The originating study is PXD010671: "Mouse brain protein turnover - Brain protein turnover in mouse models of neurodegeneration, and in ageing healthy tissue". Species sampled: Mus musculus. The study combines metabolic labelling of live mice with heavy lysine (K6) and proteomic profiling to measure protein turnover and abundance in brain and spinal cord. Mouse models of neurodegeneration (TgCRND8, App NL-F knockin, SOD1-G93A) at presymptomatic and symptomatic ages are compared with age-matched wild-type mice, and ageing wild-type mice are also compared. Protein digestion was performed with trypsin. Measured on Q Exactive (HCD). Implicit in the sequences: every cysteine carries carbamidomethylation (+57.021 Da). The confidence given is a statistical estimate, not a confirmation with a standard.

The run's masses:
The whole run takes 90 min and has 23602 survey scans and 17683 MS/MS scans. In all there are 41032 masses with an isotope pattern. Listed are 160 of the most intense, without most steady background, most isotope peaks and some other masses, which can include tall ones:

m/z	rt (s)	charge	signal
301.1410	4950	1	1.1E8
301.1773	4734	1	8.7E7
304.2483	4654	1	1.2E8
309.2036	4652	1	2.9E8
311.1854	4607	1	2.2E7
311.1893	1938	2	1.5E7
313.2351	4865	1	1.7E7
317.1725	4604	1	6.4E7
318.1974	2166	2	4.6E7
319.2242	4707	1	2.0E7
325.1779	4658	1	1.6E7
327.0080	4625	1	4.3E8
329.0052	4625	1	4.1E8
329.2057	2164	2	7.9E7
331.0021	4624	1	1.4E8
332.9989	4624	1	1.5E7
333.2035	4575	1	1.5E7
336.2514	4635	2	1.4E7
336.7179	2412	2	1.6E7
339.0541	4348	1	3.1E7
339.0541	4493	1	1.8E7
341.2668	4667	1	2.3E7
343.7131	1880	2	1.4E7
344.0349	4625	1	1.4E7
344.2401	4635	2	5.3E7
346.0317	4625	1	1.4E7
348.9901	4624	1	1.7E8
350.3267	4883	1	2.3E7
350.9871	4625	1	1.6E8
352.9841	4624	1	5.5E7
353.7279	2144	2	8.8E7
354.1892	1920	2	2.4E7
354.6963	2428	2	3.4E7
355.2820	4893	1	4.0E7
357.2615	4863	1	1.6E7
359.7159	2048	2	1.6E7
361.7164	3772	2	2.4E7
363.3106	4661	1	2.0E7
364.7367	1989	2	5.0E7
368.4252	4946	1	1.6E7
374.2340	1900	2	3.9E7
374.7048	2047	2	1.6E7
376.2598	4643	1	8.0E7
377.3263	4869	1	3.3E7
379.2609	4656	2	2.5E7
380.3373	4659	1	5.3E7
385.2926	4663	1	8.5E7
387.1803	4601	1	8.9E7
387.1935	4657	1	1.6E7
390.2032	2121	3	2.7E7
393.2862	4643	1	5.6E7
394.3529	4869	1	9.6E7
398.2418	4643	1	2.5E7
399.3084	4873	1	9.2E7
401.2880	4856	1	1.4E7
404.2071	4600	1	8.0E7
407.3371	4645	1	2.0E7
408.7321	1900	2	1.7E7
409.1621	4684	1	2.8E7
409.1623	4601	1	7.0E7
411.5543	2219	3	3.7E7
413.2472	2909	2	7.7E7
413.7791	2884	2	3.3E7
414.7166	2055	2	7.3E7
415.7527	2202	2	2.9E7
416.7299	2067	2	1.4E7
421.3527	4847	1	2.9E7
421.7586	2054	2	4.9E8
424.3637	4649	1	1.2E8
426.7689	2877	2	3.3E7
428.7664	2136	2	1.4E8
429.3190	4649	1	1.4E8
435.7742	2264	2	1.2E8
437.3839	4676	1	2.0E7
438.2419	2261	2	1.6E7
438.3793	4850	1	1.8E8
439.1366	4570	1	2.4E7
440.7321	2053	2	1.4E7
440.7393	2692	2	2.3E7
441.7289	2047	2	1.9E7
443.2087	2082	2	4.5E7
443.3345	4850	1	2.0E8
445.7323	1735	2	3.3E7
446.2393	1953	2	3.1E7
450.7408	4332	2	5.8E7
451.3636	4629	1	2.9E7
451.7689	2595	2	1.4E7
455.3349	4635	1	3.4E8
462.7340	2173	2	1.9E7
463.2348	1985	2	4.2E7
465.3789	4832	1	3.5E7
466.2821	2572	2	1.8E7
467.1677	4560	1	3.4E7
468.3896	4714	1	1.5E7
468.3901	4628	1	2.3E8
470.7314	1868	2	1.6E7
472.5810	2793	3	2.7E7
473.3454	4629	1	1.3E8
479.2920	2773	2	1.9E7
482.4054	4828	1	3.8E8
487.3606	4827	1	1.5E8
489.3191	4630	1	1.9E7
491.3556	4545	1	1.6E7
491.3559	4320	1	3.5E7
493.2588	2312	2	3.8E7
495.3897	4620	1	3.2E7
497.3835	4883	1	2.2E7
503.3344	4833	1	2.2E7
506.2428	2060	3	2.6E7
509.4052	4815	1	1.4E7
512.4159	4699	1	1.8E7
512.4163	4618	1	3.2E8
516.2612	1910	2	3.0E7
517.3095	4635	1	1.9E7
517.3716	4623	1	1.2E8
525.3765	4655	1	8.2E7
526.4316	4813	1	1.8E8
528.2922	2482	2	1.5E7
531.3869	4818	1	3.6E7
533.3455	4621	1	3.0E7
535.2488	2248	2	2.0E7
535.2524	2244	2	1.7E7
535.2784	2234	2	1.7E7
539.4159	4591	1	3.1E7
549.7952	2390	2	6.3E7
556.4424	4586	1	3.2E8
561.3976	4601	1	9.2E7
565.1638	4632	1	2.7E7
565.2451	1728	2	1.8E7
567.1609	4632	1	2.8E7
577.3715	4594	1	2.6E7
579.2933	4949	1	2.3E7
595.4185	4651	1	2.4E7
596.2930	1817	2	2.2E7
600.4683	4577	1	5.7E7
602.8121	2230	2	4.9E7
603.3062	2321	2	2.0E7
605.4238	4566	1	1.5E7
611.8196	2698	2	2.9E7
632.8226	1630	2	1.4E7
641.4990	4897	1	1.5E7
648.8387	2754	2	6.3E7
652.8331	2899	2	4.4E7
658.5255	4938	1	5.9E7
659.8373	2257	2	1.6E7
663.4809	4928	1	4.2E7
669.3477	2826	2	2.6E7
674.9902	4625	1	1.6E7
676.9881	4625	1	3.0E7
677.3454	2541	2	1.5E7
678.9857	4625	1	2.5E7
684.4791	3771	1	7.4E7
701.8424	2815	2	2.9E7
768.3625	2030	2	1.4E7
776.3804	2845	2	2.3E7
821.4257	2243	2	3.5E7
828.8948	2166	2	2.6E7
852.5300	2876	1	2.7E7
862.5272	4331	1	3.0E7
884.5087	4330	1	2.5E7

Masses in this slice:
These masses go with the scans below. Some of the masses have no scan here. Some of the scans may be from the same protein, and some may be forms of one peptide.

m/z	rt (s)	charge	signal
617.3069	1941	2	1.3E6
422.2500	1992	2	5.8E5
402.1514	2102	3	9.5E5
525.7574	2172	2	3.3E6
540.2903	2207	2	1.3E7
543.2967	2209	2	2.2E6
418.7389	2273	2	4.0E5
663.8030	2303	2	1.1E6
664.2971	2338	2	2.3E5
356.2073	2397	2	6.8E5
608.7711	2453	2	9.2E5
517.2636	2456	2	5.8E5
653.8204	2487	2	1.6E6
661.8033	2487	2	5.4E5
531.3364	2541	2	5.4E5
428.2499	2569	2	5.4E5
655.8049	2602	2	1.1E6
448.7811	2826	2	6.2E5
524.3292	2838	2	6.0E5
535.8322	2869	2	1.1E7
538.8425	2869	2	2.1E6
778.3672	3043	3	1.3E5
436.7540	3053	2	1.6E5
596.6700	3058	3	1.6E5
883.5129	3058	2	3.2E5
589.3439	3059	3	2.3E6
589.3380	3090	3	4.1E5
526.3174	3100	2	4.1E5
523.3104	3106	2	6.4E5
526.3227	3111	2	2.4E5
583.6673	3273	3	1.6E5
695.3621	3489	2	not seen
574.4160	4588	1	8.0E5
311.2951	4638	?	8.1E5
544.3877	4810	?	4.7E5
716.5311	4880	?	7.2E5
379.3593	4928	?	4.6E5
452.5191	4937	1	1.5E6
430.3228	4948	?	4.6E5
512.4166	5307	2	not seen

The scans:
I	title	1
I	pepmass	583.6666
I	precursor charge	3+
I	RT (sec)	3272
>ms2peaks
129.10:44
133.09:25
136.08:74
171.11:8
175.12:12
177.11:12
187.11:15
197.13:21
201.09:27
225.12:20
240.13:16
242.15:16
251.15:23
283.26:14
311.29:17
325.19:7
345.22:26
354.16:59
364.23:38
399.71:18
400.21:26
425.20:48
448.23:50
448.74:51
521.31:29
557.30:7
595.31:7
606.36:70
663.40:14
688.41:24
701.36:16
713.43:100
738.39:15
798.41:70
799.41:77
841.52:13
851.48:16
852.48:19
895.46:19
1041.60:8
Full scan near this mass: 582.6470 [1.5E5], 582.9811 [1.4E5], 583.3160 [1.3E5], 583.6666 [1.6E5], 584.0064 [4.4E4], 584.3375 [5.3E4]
Interpretation: [Gln->pyro-Glu]-QLEALGLAEKPQLVTR
Reliability: secure
Competing matches: -
Peak identities: 175.12 = y1; 197.13 = a2; 225.12 = b2; 242.15 = int ALG; 354.16 = b3; 425.20 = b4; 521.31 = y9^2; 595.31 = b6; 606.36 = y11^2; 713.43 = y6; 841.52 = y7; 1041.60 = y9
Likely interfering peptide: IHLPLNYPPGSPDLGR, 3+, precursor 582.65. Ions: 251.15 = b2; 345.22 = y3; 364.23 = b3; 557.30 = y5; 688.41 = b6; 701.36 = y7; 798.41 = y8; 851.48 = b7; 895.46 = y9

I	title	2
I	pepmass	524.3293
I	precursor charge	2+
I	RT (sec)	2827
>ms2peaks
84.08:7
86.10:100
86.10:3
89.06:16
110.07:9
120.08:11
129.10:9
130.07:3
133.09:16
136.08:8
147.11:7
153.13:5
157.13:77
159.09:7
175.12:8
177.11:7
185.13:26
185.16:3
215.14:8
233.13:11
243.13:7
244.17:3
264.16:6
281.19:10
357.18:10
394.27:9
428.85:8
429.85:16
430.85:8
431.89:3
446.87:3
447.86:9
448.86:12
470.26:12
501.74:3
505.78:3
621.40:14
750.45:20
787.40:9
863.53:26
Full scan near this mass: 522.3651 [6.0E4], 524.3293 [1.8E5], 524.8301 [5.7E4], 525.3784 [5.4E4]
Interpretation: AIIENLIQK[Label:13C(6)]
Reliability: secure
Competing matches: -
Peak identities: 86.10 = immonium L/I; 153.13 = y1; 157.13 = a2; 185.13 = b2; 215.14 = int IE-CO; 243.13 = int IE; 264.16 = y2-NH3; 281.19 = y2; 357.18 = int IEN; 394.27 = y3; 470.26 = int IIEN; 621.40 = y5; 750.45 = y6; 863.53 = y7

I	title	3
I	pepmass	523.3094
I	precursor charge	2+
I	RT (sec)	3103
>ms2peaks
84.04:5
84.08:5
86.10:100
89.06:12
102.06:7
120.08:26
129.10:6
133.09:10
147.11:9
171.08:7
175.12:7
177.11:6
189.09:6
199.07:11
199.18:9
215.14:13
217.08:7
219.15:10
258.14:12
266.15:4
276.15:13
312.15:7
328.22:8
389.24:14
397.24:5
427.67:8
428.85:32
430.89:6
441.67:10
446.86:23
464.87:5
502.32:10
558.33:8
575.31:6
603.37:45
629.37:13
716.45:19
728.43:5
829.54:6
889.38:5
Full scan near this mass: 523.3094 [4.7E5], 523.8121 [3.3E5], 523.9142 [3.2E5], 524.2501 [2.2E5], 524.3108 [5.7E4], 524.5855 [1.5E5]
Interpretation: ESLITLIEK
Reliability: secure
Competing matches: -
Peak identities: 84.04 = immonium E-H2O; 84.08 = immonium K-NH3; 86.10 = immonium L/I; 102.06 = a1; 129.10 = y1-H2O; 147.11 = y1; 189.09 = a2; 199.07 = b2-H2O; 215.14 = int IT; 217.08 = b2; 258.14 = y2-H2O; 276.15 = y2; 312.15 = b3-H2O; 328.22 = int LIT; 389.24 = y3; 502.32 = y4; 603.37 = y5; 716.45 = y6; 829.54 = y7

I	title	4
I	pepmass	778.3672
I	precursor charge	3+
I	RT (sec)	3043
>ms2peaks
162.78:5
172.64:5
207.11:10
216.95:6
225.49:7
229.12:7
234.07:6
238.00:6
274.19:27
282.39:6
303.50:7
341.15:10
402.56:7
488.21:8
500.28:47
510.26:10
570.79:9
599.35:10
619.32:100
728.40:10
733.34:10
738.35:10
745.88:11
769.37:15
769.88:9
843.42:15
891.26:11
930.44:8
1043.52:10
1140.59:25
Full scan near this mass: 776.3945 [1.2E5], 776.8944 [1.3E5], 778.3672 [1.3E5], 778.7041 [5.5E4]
Interpretation: SFPDQFSTGEPPSLDEVPEVR
Reliability: probable
Competing matches: -
Peak identities: 207.11 = a2; 229.12 = int LD; 274.19 = y2; 341.15 = int PDQ; 488.21 = int FPDQ; 500.28 = y4; 510.26 = int PPSLD; 570.79 = y10^2; 599.35 = y5; 619.32 = y11^2; 728.40 = y6; 843.42 = y7; 1043.52 = y9; 1140.59 = y10

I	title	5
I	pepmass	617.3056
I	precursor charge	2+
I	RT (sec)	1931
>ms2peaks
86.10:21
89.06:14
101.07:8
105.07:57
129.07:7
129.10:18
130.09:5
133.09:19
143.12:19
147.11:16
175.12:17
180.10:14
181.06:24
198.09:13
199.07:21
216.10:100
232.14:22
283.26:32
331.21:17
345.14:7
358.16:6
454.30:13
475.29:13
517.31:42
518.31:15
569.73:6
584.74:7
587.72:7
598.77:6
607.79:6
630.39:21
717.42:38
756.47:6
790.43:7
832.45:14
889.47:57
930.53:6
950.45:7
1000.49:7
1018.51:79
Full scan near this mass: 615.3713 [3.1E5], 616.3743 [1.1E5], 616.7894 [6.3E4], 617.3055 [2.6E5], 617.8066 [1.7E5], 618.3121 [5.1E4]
Interpretation: SQEGDSISVVGR
Reliability: secure
Competing matches: -
Peak identities: 86.10 = immonium L/I; 101.07 = immonium Q; 175.12 = y1; 198.09 = b2-H2O; 199.07 = b2-NH3; 216.10 = b2; 232.14 = y2; 331.21 = y3; 345.14 = b3; 517.31 = y5; 630.39 = y6; 717.42 = y7; 832.45 = y8; 889.47 = y9; 1018.51 = y10

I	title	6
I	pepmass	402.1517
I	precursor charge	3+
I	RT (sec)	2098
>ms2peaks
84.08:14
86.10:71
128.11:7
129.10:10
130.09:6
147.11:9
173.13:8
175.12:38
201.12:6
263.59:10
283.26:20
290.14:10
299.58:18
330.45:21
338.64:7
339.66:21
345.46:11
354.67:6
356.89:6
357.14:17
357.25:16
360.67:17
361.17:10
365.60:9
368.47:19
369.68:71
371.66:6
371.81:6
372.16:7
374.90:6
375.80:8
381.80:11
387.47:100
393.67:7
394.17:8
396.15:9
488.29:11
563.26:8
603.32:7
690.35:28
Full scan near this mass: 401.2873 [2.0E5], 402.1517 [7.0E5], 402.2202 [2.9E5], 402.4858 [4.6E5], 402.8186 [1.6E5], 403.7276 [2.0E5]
Interpretation: TNCLDCLDR plus a calcium ion in place of two protons (+37.947 Da), site not determined
Reliability: uncertain
Competing matches: -
Peak identities: 86.10 = immonium L/I; 175.12 = y1; 290.14 = y2; 330.45 = y7^3; 368.47 = y8^3; 396.15 = p-H2O^3; 563.26 = y4

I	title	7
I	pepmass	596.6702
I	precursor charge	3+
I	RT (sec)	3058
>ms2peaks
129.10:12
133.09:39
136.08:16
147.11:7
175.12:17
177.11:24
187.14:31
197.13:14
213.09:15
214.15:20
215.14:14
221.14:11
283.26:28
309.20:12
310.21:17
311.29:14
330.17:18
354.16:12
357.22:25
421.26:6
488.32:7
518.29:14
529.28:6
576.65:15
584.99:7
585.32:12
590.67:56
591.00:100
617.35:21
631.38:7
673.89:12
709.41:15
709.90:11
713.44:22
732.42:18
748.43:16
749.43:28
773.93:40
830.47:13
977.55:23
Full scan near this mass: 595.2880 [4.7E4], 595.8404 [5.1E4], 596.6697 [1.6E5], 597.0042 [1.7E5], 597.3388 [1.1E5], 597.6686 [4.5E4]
Interpretation: QLEALGLAEKPQLVTR and a sodium ion in place of a proton (+21.982 Da), position not fixed by the fragments
Reliability: probable
Competing matches: -
Peak identities: 175.12 = y1; 214.15 = a2; 354.16 = b3-NH3; 357.22 = y6^2; 421.26 = y7^2; 488.32 = y4; 529.28 = b10-H2O^2; 590.67 = p-H2O^3; 591.00 = p-NH3^3; 617.35 = y11^2; 673.89 = y12^2; 709.41 = y13^2; 713.44 = y6; 773.93 = y14^2; 830.47 = y15^2

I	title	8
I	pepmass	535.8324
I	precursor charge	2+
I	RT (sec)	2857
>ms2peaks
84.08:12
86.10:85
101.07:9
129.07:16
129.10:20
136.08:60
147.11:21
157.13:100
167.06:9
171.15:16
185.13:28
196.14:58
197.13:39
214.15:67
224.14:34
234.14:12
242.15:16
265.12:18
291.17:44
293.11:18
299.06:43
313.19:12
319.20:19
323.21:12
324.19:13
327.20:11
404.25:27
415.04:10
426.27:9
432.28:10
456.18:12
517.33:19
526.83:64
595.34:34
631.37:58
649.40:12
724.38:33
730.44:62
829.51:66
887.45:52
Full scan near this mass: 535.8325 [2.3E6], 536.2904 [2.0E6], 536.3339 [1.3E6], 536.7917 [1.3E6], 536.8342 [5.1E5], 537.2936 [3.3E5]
Interpretation: QIVVNLLGSK
Reliability: secure
Competing matches: -
Peak identities: 84.08 = immonium K-NH3; 86.10 = immonium L/I; 101.07 = a1; 129.10 = y1-H2O; 147.11 = y1; 214.15 = a2; 224.14 = b2-H2O; 234.14 = y2; 242.15 = b2; 291.17 = y3; 313.19 = int VVN; 323.21 = b3-H2O; 324.19 = b3-NH3; 327.20 = int VNL; 404.25 = y4; 426.27 = int IVVN; 517.33 = y5; 526.83 = p-H2O^2; 631.37 = y6; 649.40 = b6-H2O; 730.44 = y7; 829.51 = y8
Likely interfering peptide: ALYEYLTAK, 2+, precursor 536.29. Ions: 185.13 = b2; 319.20 = y3; 432.28 = y4; 595.34 = y5; 724.38 = y6; 887.45 = y7

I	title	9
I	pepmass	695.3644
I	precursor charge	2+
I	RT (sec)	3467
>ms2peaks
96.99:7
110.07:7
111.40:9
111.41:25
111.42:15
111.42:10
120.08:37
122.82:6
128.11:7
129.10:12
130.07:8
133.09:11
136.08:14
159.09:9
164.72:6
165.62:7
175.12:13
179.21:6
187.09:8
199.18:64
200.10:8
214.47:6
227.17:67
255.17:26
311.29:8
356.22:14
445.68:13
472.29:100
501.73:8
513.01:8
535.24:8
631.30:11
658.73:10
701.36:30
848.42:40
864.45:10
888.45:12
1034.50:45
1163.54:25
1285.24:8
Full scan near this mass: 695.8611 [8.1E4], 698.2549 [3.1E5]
Interpretation: LLEWFNDPSLR
Reliability: secure
Competing matches: -
Peak identities: 120.08 = immonium F; 159.09 = immonium W; 175.12 = y1; 199.18 = a2; 227.17 = b2; 356.22 = b3; 472.29 = y4; 701.36 = y6; 848.42 = y7; 1034.50 = y8; 1163.54 = y9

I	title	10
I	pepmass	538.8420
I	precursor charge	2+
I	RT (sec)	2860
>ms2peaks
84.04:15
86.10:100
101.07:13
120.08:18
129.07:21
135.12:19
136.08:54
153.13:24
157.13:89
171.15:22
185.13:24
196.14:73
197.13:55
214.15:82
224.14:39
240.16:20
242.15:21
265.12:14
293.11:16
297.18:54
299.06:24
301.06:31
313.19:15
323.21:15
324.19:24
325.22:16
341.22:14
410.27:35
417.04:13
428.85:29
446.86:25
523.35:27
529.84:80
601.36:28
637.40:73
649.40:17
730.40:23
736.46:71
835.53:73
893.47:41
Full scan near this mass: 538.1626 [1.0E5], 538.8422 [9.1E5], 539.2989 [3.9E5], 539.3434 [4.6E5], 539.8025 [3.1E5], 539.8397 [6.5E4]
Relative to scan 8, the neutral mass is about 6.02 Da heavier. Recurring here: scan 8's b2. Shifted by that mass: scan 8's y1 to 153.13, y2 to 240.16, y3 to 297.18, y4 to 410.27, y5 to 523.35.
Interpretation: QIVVNLLGSK[Label:13C(6)]
Reliability: secure
Competing matches: -
Peak identities: 84.04 = immonium Q-NH3; 86.10 = immonium L/I; 101.07 = a1; 135.12 = y1-H2O; 153.13 = y1; 214.15 = a2; 224.14 = b2-H2O; 240.16 = y2; 242.15 = b2; 297.18 = y3; 313.19 = int VVN; 323.21 = b3-H2O; 324.19 = b3-NH3; 341.22 = b3; 410.27 = y4; 523.35 = y5; 529.84 = p-H2O^2; 637.40 = y6; 649.40 = b6-H2O; 736.46 = y7; 835.53 = y8

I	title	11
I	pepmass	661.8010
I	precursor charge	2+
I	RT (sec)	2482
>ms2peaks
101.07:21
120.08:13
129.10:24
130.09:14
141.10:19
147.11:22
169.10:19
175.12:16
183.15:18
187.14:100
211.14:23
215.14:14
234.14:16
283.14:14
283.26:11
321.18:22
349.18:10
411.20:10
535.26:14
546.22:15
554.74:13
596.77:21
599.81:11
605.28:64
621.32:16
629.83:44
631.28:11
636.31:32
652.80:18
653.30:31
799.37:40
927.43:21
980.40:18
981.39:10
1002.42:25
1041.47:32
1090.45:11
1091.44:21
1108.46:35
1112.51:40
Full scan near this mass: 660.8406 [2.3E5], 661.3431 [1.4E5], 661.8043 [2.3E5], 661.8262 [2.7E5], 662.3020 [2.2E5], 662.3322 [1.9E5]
Interpretation: TIQNNFFDSSK plus a sodium ion in place of a proton (+21.982 Da), site not determined
Reliability: probable
Competing matches: -
Peak identities: 101.07 = immonium Q; 120.08 = immonium F; 129.10 = y1-H2O; 130.09 = y1-NH3; 147.11 = y1; 187.14 = a2; 215.14 = b2; 234.14 = y2; 321.18 = y3; 546.22 = y9-NH3^2; 554.74 = y9^2; 652.80 = p-H2O^2; 980.40 = y8; 1002.42 = b8; 1090.45 = y9-H2O; 1091.44 = y9-NH3; 1108.46 = y9

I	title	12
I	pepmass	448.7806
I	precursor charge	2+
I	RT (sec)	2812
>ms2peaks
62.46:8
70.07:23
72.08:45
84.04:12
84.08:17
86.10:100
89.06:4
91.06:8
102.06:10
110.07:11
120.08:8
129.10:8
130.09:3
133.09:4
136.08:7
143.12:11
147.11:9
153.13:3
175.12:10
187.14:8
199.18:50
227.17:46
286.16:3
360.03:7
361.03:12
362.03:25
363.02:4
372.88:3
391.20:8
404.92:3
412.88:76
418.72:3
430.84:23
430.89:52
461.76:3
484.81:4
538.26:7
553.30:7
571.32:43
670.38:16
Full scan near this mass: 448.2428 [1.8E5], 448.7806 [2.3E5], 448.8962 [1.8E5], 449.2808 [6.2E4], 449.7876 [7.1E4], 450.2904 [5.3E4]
Interpretation: no confident match

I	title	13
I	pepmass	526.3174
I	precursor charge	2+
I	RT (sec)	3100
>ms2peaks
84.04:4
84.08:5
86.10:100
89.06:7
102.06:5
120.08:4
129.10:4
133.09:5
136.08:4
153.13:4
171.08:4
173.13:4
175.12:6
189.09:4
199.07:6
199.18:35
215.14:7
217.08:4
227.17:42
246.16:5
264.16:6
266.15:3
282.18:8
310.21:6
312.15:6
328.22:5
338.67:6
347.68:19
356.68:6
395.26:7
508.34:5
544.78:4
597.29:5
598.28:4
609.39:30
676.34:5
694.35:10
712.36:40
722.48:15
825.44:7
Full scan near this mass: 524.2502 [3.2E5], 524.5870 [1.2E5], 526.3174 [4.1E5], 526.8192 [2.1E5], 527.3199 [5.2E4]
Against scan 3, this peptide measures about 6.02 Da heavier. Shared peaks include that scan's b2. Moved by the same mass: that scan's y1 to 153.13, y2 to 282.18, y3 to 395.26, y4 to 508.34, y5 to 609.39.
Interpretation: ESLITLIEK[Label:13C(6)]
Reliability: secure
Competing matches: -
Peak identities: 84.04 = immonium E-H2O; 86.10 = immonium L/I; 102.06 = a1; 153.13 = y1; 189.09 = a2; 199.07 = b2-H2O; 199.18 = int LI-CO; 215.14 = int IT; 217.08 = b2; 227.17 = int LI; 264.16 = y2-H2O; 282.18 = y2; 310.21 = int LIT-H2O; 312.15 = b3-H2O; 328.22 = int LIT; 395.26 = y3; 508.34 = y4; 609.39 = y5; 722.48 = y6

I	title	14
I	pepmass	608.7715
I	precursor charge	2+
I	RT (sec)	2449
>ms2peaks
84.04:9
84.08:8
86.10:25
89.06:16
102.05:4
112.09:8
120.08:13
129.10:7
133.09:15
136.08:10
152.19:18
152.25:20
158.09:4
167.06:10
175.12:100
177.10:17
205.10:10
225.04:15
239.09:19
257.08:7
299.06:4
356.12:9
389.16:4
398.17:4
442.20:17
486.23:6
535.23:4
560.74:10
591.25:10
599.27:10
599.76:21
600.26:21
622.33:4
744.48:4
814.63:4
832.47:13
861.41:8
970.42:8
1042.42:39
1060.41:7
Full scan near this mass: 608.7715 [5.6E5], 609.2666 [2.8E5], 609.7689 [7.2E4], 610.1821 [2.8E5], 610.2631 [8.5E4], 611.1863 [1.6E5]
Interpretation: no reliable match

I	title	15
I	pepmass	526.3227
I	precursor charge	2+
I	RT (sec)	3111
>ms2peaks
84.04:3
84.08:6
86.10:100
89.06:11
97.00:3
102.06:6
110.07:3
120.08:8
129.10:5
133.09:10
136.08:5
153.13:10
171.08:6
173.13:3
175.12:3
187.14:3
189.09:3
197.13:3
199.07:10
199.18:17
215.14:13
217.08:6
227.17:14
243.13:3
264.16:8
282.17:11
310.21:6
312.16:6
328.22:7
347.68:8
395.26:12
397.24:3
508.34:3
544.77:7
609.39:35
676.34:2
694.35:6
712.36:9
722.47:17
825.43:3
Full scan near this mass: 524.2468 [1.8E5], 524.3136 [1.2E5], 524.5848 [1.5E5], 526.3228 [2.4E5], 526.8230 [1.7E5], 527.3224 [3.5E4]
Same precursor as scan 13 and at about the same time. Recurring here: scan 13's b2, y1, y2, y3, y4, y5 and y6.
Interpretation: ESLITLIEK[Label:13C(6)]
Reliability: secure
Competing matches: -
Peak identities: 84.04 = immonium E-H2O; 86.10 = immonium L/I; 102.06 = a1; 153.13 = y1; 187.14 = int IT-CO; 189.09 = a2; 197.13 = int IT-H2O; 199.07 = b2-H2O; 199.18 = int LI-CO; 215.14 = int IT; 217.08 = b2; 227.17 = int LI; 243.13 = int IE; 264.16 = y2-H2O; 282.17 = y2; 310.21 = int LIT-H2O; 312.16 = b3-H2O; 328.22 = int LIT; 395.26 = y3; 508.34 = y4; 609.39 = y5; 722.47 = y6

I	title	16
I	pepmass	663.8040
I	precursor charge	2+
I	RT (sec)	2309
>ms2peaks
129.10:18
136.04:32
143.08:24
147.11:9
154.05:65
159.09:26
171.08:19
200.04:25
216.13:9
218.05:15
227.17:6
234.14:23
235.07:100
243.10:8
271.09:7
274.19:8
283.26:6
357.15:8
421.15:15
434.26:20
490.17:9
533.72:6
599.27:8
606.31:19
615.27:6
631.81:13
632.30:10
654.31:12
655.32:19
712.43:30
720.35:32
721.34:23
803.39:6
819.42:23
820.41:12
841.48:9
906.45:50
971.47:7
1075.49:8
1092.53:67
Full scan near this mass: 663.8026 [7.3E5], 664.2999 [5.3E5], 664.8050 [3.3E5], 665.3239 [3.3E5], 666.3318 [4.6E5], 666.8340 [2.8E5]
Interpretation: SM[Oxidation]WSVNGDSISK
Reliability: secure
Competing matches: -
Peak identities: 129.10 = y1-H2O; 147.11 = y1; 159.09 = immonium W; 171.08 = b2-CH4SO; 216.13 = y2-H2O; 234.14 = y2; 235.07 = b2; 357.15 = b3-CH4SO; 421.15 = b3; 434.26 = y4; 490.17 = b4-H2O; 606.31 = y6; 631.81 = p-CH4SO^2; 720.35 = y7; 819.42 = y8; 906.45 = y9; 1075.49 = y10-NH3; 1092.53 = y10

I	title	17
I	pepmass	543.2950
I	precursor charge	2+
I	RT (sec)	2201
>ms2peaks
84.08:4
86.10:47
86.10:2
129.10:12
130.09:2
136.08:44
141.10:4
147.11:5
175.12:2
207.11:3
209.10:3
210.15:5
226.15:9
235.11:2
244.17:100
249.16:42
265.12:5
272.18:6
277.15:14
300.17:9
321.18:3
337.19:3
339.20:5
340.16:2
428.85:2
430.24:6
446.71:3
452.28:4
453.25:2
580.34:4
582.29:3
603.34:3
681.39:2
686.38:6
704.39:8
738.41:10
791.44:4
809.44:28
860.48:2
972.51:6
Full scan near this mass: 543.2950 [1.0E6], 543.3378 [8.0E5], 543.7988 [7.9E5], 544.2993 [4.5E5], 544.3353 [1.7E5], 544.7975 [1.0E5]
Interpretation: IYAGTGALEGK[Label:13C(6)]
Reliability: secure
Competing matches: -
Peak identities: 86.10 = immonium L/I; 136.08 = immonium Y; 207.11 = int YA-CO; 210.15 = y2; 235.11 = int YA; 249.16 = a2; 277.15 = b2; 321.18 = y3-H2O; 339.20 = y3; 452.28 = y4; 580.34 = y6; 681.39 = y7; 738.41 = y8; 791.44 = y9-H2O; 809.44 = y9; 972.51 = y10

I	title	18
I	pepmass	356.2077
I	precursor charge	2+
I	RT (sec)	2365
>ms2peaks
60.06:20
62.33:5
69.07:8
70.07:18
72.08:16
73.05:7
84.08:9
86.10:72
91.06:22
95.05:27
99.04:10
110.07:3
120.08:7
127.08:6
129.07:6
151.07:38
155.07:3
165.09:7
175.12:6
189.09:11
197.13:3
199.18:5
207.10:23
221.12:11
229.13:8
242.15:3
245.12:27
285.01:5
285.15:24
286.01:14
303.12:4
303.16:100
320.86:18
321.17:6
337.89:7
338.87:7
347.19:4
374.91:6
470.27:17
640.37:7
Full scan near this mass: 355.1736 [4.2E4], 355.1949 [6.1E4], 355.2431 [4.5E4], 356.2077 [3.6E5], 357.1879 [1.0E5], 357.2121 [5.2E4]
Interpretation: GAITPPR
Reliability: favoured
Competing matches: -
Peak identities: 70.07 = immonium P; 86.10 = immonium L/I; 129.07 = b2; 175.12 = y1; 242.15 = b3; 470.27 = y4

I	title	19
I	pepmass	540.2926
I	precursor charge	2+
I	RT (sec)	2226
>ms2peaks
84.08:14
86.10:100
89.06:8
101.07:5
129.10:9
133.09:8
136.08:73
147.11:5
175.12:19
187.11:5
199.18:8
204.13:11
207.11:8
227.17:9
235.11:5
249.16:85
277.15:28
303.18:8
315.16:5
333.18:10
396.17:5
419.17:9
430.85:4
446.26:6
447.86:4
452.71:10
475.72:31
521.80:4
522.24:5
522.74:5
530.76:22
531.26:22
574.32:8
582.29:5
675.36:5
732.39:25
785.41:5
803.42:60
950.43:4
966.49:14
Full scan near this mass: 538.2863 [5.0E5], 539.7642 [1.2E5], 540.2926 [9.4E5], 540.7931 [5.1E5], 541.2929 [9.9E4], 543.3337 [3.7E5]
Relative to scan 17, this peptide measures about 6.00 Da lighter. The peaks in common include scan 17's b2. Moved by the same mass: scan 17's y8 to 732.39, y9 to 803.42, y10 to 966.49.
Interpretation: IYAGTGALEGK
Reliability: secure
Competing matches: -
Peak identities: 84.08 = immonium K-NH3; 86.10 = immonium L/I; 129.10 = y1-H2O; 136.08 = immonium Y; 147.11 = y1; 187.11 = y2-NH3; 204.13 = y2; 207.11 = int YA-CO; 235.11 = int YA; 249.16 = a2; 277.15 = b2; 315.16 = y3-H2O; 333.18 = y3; 446.26 = y4; 574.32 = y6; 675.36 = y7; 732.39 = y8; 785.41 = y9-H2O; 803.42 = y9; 966.49 = y10

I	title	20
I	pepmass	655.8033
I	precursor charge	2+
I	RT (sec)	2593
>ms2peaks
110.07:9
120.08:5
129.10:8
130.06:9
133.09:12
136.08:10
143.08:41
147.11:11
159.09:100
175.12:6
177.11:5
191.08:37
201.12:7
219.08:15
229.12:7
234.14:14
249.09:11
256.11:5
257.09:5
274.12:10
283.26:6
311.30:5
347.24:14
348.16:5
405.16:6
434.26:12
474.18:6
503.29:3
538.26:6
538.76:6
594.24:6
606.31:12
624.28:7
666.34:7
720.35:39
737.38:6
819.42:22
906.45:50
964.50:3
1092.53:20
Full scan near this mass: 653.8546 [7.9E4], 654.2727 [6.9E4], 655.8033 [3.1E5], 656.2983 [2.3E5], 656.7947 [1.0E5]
Against scan 16, the neutral mass is about 16.00 Da lighter. Recurring here: that scan's y1, y2, y4, y6, y7, y8, y9 and y10. Moved by the same mass: that scan's b2 to 219.08, b3 to 405.16.
Interpretation: SMWSVNGDSISK
Reliability: secure
Competing matches: -
Peak identities: 129.10 = y1-H2O; 147.11 = y1; 159.09 = immonium W; 191.08 = a2; 201.12 = int SI; 219.08 = b2; 234.14 = y2; 256.11 = int WS-H2O; 274.12 = int WS; 405.16 = b3; 434.26 = y4; 474.18 = b4-H2O; 538.26 = y10-NH3^2; 538.76 = y10-NH3^2+i; 606.31 = y6; 720.35 = y7; 819.42 = y8; 906.45 = y9; 1092.53 = y10

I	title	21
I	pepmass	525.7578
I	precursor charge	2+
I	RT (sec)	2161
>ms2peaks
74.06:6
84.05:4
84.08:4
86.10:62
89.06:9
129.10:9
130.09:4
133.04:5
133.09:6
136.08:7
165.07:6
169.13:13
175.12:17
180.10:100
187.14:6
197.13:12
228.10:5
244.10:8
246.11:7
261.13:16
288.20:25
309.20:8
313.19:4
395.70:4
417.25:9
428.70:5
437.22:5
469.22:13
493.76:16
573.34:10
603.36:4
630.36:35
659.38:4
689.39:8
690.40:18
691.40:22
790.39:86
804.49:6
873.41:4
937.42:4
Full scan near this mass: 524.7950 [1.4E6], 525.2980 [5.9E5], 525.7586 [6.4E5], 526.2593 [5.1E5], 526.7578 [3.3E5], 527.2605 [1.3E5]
Interpretation: LM[Oxidation]CGGVEIR
Reliability: secure
Competing matches: -
Peak identities: 84.05 = immonium E-H2O; 86.10 = immonium L/I; 133.04 = immonium C(cam); 175.12 = y1; 197.13 = b2-CH4SO; 261.13 = b2; 288.20 = y2; 395.70 = y7^2; 417.25 = y3; 437.22 = y8-CH4SO^2; 469.22 = y8^2; 493.76 = p-CH4SO^2; 573.34 = y5; 630.36 = y6; 790.39 = y7; 937.42 = y8

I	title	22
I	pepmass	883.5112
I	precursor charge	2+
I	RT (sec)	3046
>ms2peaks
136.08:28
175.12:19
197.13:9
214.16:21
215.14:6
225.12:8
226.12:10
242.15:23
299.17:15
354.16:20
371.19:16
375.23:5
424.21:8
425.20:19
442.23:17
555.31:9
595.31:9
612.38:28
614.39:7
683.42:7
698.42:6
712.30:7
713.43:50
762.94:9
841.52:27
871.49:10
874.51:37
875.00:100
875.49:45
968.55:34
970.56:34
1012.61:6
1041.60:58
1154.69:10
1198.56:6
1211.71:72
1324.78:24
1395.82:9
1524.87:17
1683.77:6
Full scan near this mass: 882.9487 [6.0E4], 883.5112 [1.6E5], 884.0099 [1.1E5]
Relative to scan 1, this peptide measures about 17.03 Da heavier. Recurring here: that scan's y1, y6, y7 and y9. Moved by the same mass: scan 1's b2 to 242.15, b3 to 371.19, b4 to 442.23.
Interpretation: QLEALGLAEKPQLVTR
Reliability: secure
Competing matches: -
Peak identities: 175.12 = y1; 214.16 = a2; 225.12 = b2-NH3; 226.12 = int PQ; 242.15 = b2; 354.16 = b3-NH3; 371.19 = b3; 375.23 = y3; 424.21 = b4-H2O; 425.20 = b4-NH3; 442.23 = b4; 555.31 = b5; 595.31 = b6-NH3; 698.42 = y13^2; 713.43 = y6; 762.94 = y14^2; 841.52 = y7; 874.51 = p-H2O^2; 875.00 = p-NH3^2; 970.56 = y8; 1041.60 = y9; 1154.69 = y10; 1211.71 = y11; 1324.78 = y12; 1395.82 = y13; 1524.87 = y14

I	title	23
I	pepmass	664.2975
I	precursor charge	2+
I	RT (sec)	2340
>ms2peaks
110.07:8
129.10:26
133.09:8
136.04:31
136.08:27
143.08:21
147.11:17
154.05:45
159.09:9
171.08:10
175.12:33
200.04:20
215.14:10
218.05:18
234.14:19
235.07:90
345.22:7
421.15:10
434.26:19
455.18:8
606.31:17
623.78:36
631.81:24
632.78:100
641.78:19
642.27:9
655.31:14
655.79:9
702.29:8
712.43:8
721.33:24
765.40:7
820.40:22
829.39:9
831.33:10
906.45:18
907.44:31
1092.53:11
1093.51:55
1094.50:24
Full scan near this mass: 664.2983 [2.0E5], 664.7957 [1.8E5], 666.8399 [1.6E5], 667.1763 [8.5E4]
Relative to scan 16, the neutral mass is about 0.99 Da heavier. The peaks in common include that scan's b2, b3, y1, y2, y4 and y6. Moved by the same mass: scan 16's y7 to 721.33, y8 to 820.40, y9 to 907.44, y10 to 1093.51.
Interpretation: SM[Oxidation]WSVN[Deamidated]GDSISK
Reliability: secure
Competing matches: -
Peak identities: 129.10 = y1-H2O; 147.11 = y1; 159.09 = immonium W; 171.08 = b2-CH4SO; 234.14 = y2; 235.07 = b2; 421.15 = b3; 434.26 = y4; 606.31 = y6; 655.79 = p-NH3^2; 721.33 = y7; 820.40 = y8; 907.44 = y9; 1093.51 = y10

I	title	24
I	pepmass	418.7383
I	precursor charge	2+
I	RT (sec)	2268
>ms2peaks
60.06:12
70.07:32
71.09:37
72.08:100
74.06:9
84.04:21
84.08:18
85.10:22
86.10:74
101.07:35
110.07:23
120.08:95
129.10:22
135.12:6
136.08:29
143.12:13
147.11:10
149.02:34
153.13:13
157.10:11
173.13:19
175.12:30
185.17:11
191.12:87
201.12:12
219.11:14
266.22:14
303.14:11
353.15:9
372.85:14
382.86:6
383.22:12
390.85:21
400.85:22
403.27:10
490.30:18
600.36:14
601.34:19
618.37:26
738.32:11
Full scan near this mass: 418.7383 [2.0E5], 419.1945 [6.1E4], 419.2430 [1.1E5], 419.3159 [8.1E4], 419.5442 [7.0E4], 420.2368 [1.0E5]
Interpretation: AFQSHLK[Label:13C(6)]
Reliability: secure
Competing matches: -
Peak identities: 84.04 = immonium Q-NH3; 86.10 = immonium L/I; 101.07 = immonium Q; 110.07 = immonium H; 120.08 = immonium F; 135.12 = y1-H2O; 153.13 = y1; 191.12 = a2; 219.11 = b2; 266.22 = y2; 383.22 = y6^2; 403.27 = y3; 490.30 = y4; 600.36 = y5-H2O; 601.34 = y5-NH3; 618.37 = y5

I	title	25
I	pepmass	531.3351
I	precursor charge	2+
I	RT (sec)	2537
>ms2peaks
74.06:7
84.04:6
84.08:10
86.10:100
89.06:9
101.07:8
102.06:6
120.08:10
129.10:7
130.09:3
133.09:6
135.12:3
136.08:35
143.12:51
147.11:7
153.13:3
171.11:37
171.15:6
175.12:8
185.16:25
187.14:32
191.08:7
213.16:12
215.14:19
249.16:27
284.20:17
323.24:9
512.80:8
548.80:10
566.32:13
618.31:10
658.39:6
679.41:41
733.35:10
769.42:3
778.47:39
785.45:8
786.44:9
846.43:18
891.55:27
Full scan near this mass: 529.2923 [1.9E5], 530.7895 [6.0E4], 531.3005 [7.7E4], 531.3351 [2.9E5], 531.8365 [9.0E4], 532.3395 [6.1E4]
Interpretation: AVIVLNEGIK[Label:13C(6)]
Reliability: secure
Competing matches: -
Peak identities: 84.04 = immonium E-H2O; 86.10 = immonium L/I; 102.06 = immonium E; 135.12 = y1-H2O; 143.12 = a2; 153.13 = y1; 171.11 = b2; 185.16 = int VI-CO; 213.16 = int VI; 284.20 = b3; 323.24 = y3; 566.32 = y5; 679.41 = y6; 778.47 = y7; 891.55 = y8

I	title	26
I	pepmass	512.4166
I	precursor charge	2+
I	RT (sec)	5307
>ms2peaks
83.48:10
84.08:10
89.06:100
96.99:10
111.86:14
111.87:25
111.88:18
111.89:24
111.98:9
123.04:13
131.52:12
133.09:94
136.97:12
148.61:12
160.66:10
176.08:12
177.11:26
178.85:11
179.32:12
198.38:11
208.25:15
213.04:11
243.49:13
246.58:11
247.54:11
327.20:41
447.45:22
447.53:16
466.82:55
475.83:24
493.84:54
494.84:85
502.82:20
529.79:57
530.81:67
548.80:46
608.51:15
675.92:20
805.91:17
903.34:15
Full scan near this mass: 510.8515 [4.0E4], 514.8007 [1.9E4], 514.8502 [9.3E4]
Interpretation: not identified

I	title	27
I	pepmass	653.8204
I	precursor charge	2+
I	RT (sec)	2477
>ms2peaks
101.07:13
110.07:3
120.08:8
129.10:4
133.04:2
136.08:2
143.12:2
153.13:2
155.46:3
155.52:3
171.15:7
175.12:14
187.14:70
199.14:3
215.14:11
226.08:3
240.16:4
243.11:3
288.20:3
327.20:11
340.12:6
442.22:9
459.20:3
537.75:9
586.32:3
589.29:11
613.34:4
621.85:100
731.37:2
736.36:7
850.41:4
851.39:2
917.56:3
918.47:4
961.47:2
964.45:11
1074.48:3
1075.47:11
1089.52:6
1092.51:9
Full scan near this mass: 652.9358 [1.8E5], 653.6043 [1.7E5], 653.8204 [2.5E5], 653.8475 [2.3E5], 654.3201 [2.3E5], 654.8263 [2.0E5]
Compared with scan 11, the neutral mass is about 15.96 Da lighter. The peaks in common include that scan's b2. Shifted by that mass: scan 11's y8 to 964.45, y9 to 1092.51.
Interpretation: TIQNNFFDSSK[Label:13C(6)]
Reliability: secure
Competing matches: -
Peak identities: 101.07 = immonium Q; 120.08 = immonium F; 153.13 = y1; 187.14 = a2; 215.14 = b2; 240.16 = y2; 243.11 = int QN; 327.20 = y3; 442.22 = y4; 537.75 = y9-H2O^2; 589.29 = y5; 736.36 = y6; 850.41 = y7; 964.45 = y8; 1075.47 = y9-NH3; 1092.51 = y9

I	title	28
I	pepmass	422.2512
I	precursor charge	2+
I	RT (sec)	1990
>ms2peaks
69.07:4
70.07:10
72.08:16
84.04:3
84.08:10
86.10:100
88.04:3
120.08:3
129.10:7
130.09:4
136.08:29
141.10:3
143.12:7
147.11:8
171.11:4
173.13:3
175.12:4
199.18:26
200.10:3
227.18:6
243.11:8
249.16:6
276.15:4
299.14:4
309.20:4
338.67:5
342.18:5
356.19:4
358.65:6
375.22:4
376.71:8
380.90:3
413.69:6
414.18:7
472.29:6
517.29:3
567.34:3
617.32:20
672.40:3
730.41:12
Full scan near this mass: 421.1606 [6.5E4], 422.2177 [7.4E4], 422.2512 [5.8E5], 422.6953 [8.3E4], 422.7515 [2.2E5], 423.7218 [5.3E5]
Interpretation: ILNQVEK
Reliability: probable
Competing matches: -
Peak identities: 72.08 = immonium V; 84.04 = immonium E-H2O; 84.08 = immonium K-NH3; 86.10 = immonium L/I; 129.10 = y1-H2O; 130.09 = y1-NH3; 147.11 = y1; 199.18 = a2; 227.18 = b2; 243.11 = int NQ; 276.15 = y2; 342.18 = int NQV; 356.19 = int LNQ; 375.22 = y3; 617.32 = y5; 730.41 = y6

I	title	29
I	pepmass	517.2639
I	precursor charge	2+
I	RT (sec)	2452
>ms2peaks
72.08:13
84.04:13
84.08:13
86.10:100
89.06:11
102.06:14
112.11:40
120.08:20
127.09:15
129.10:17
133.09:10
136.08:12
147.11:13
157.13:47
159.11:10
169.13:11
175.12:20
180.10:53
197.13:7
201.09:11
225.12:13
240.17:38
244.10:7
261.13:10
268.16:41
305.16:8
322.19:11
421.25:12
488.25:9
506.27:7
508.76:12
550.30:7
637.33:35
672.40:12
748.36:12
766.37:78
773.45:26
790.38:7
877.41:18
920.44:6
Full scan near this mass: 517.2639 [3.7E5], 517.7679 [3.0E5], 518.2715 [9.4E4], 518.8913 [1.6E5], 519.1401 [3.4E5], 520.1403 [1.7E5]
Interpretation: [Delta:H(2)C(2)]-IQESEVFR
Reliability: probable
Competing matches: -
Peak identities: 72.08 = immonium V; 84.04 = immonium E-H2O; 86.10 = immonium L/I; 102.06 = immonium E; 112.11 = a1; 120.08 = immonium F; 175.12 = y1; 240.17 = a2; 268.16 = b2; 305.16 = y2-NH3; 322.19 = y2; 421.25 = y3; 508.76 = p-NH3^2; 550.30 = y4; 637.33 = y5; 748.36 = y6-H2O; 766.37 = y6; 877.41 = y7-NH3

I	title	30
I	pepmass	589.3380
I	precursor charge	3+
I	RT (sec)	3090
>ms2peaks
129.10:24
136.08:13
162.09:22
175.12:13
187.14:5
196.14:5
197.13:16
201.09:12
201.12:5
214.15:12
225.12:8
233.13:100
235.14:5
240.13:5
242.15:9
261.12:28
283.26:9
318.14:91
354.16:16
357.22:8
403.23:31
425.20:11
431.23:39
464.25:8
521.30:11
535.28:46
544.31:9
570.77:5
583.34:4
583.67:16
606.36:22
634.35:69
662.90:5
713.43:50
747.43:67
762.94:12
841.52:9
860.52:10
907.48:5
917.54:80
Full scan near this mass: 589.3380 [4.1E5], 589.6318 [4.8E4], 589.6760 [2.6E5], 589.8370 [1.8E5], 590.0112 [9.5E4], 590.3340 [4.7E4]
The same neutral mass as scan 22, in a different charge state. Shared peaks include that scan's b2, y1, y6, y7 and y14^2.
Interpretation: QLEALGLAEKPQLVTR
Reliability: probable
Competing matches: -
Peak identities: 175.12 = y1; 214.15 = a2; 225.12 = b2-NH3; 242.15 = b2; 354.16 = b3-NH3; 357.22 = y6^2; 425.20 = b4-NH3; 521.30 = y9^2; 583.34 = p-H2O^3; 583.67 = p-NH3^3; 606.36 = y11^2; 662.90 = y12^2; 713.43 = y6; 762.94 = y14^2; 841.52 = y7; 907.48 = b9-H2O

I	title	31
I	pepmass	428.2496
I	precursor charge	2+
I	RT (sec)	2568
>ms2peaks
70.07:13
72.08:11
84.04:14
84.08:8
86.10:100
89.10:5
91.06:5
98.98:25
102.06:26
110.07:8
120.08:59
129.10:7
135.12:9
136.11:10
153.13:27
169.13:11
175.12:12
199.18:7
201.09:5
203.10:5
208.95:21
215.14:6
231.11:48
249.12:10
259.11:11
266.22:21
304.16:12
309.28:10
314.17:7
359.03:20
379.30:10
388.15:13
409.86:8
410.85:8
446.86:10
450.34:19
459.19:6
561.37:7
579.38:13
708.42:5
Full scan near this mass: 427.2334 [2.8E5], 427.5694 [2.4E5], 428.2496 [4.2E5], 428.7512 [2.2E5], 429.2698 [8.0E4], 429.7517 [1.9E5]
Interpretation: EFEALIK[Label:13C(6)]
Reliability: secure
Competing matches: -
Peak identities: 84.04 = immonium E-H2O; 86.10 = immonium L/I; 102.06 = a1; 120.08 = immonium F; 135.12 = y1-H2O; 136.11 = y1-NH3; 153.13 = y1; 201.09 = int EA; 249.12 = a2; 259.11 = b2-H2O; 266.22 = y2; 314.17 = int EAL; 379.30 = y3; 388.15 = b3-H2O; 450.34 = y4; 459.19 = b4-H2O; 561.37 = y5-H2O; 579.38 = y5

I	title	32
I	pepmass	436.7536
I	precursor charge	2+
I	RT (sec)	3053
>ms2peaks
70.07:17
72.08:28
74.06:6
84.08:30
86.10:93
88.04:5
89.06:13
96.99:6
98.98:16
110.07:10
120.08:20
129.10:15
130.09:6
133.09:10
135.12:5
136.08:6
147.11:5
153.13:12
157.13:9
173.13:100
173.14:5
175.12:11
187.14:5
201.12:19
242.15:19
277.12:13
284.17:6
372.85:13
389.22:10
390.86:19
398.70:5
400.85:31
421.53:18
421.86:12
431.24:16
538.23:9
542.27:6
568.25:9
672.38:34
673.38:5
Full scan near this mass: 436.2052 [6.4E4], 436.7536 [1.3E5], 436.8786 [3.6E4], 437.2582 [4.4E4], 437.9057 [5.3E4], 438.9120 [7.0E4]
Interpretation: SLIQFMK[Label:13C(6)]
Reliability: probable
Competing matches: -
Peak identities: 86.10 = immonium L/I; 120.08 = immonium F; 135.12 = y1-H2O; 153.13 = y1; 173.13 = a2; 201.12 = b2; 242.15 = int IQ; 284.17 = y2; 389.22 = int IQF; 431.24 = y3; 542.27 = y4-NH3; 672.38 = y5

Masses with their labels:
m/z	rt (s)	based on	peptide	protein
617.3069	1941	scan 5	SQEGDSISVVGR	Cpd
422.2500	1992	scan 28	ILNQVEK	Rapgef2
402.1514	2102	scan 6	TNCLDCLDR, carrying a calcium ion in place of two protons (+37.947 Da) at an undetermined site (only a guess)	Synj1, if the peptide is right
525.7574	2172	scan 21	LM[Oxidation]CGGVEIR	Synj1
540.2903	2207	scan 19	IYAGTGALEGK	Synj1
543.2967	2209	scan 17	IYAGTGALEGK[Label:13C(6)]	Synj1
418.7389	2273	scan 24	AFQSHLK[Label:13C(6)]	Synj1
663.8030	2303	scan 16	SM[Oxidation]WSVNGDSISK	Synj1
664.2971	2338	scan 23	SM[Oxidation]WSVN[Deamidated]GDSISK	Synj1
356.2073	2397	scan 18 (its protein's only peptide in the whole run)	GAITPPR (uncertain)	Dgkb, if the peptide is right (rests on one peptide)
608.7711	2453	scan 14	unknown	-
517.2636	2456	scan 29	[Delta:H(2)C(2)]-IQESEVFR	Synj1
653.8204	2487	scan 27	TIQNNFFDSSK[Label:13C(6)]	Synj1
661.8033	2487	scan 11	TIQNNFFDSSK and a sodium ion in place of a proton (+21.982 Da), position not fixed by the fragments	Synj1
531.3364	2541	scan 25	AVIVLNEGIK[Label:13C(6)]	Cpd
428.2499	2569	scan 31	EFEALIK[Label:13C(6)]	Cpd
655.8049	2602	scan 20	SMWSVNGDSISK	Synj1
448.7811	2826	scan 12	unknown	-
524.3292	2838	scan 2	AIIENLIQK[Label:13C(6)]	Cpd
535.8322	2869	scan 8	QIVVNLLGSK	Synj1
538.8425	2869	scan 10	QIVVNLLGSK[Label:13C(6)]	Synj1
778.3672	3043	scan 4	SFPDQFSTGEPPSLDEVPEVR	Cpd
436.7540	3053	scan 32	SLIQFMK[Label:13C(6)]	Cpd
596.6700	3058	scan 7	QLEALGLAEKPQLVTR, carrying a sodium ion in place of a proton (+21.982 Da) at an undetermined site	Synj1
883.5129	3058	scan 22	QLEALGLAEKPQLVTR	Synj1
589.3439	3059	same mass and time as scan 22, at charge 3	QLEALGLAEKPQLVTR	Synj1
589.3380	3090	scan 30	QLEALGLAEKPQLVTR	Synj1
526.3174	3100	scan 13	ESLITLIEK[Label:13C(6)]	Cpd
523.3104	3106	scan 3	ESLITLIEK	Cpd
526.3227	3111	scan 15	ESLITLIEK[Label:13C(6)]	Cpd
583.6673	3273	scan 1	[Gln->pyro-Glu]-QLEALGLAEKPQLVTR	Synj1
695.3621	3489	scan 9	LLEWFNDPSLR	Rapgef2
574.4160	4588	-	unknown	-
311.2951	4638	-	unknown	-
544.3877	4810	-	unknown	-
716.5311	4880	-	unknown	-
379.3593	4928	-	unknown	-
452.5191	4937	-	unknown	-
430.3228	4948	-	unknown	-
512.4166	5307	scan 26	unknown	-

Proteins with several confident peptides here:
- Scans 1, 7, 8, 10, 11, 16, 17, 19, 20, 21, 22, 23, 24, 27, 29 and 30: 8 peptides of Synaptojanin-1 (Synj1, Q8CHC4). These scans cover residues 90-97, 182-190, 296-305, 314-320, 405-420, 427-449 and 462-472 of its 1574 residues. Scan 6 may belong here too.
- Scans 2, 3, 4, 5, 13, 15, 25, 31 and 32: 7 peptides of Carboxypeptidase D (Cpd, O89001). These scans cover residues 218-238, 370-378, 613-624, 783-789, 900-906, 1075-1083 and 1227-1236 of its 1377 residues.
- Scans 9 and 28: 2 peptides of Rap guanine nucleotide exchange factor 2 (Rapgef2, Q8CHG7). These scans cover residues 234-240 and 316-326 of its 1496 residues.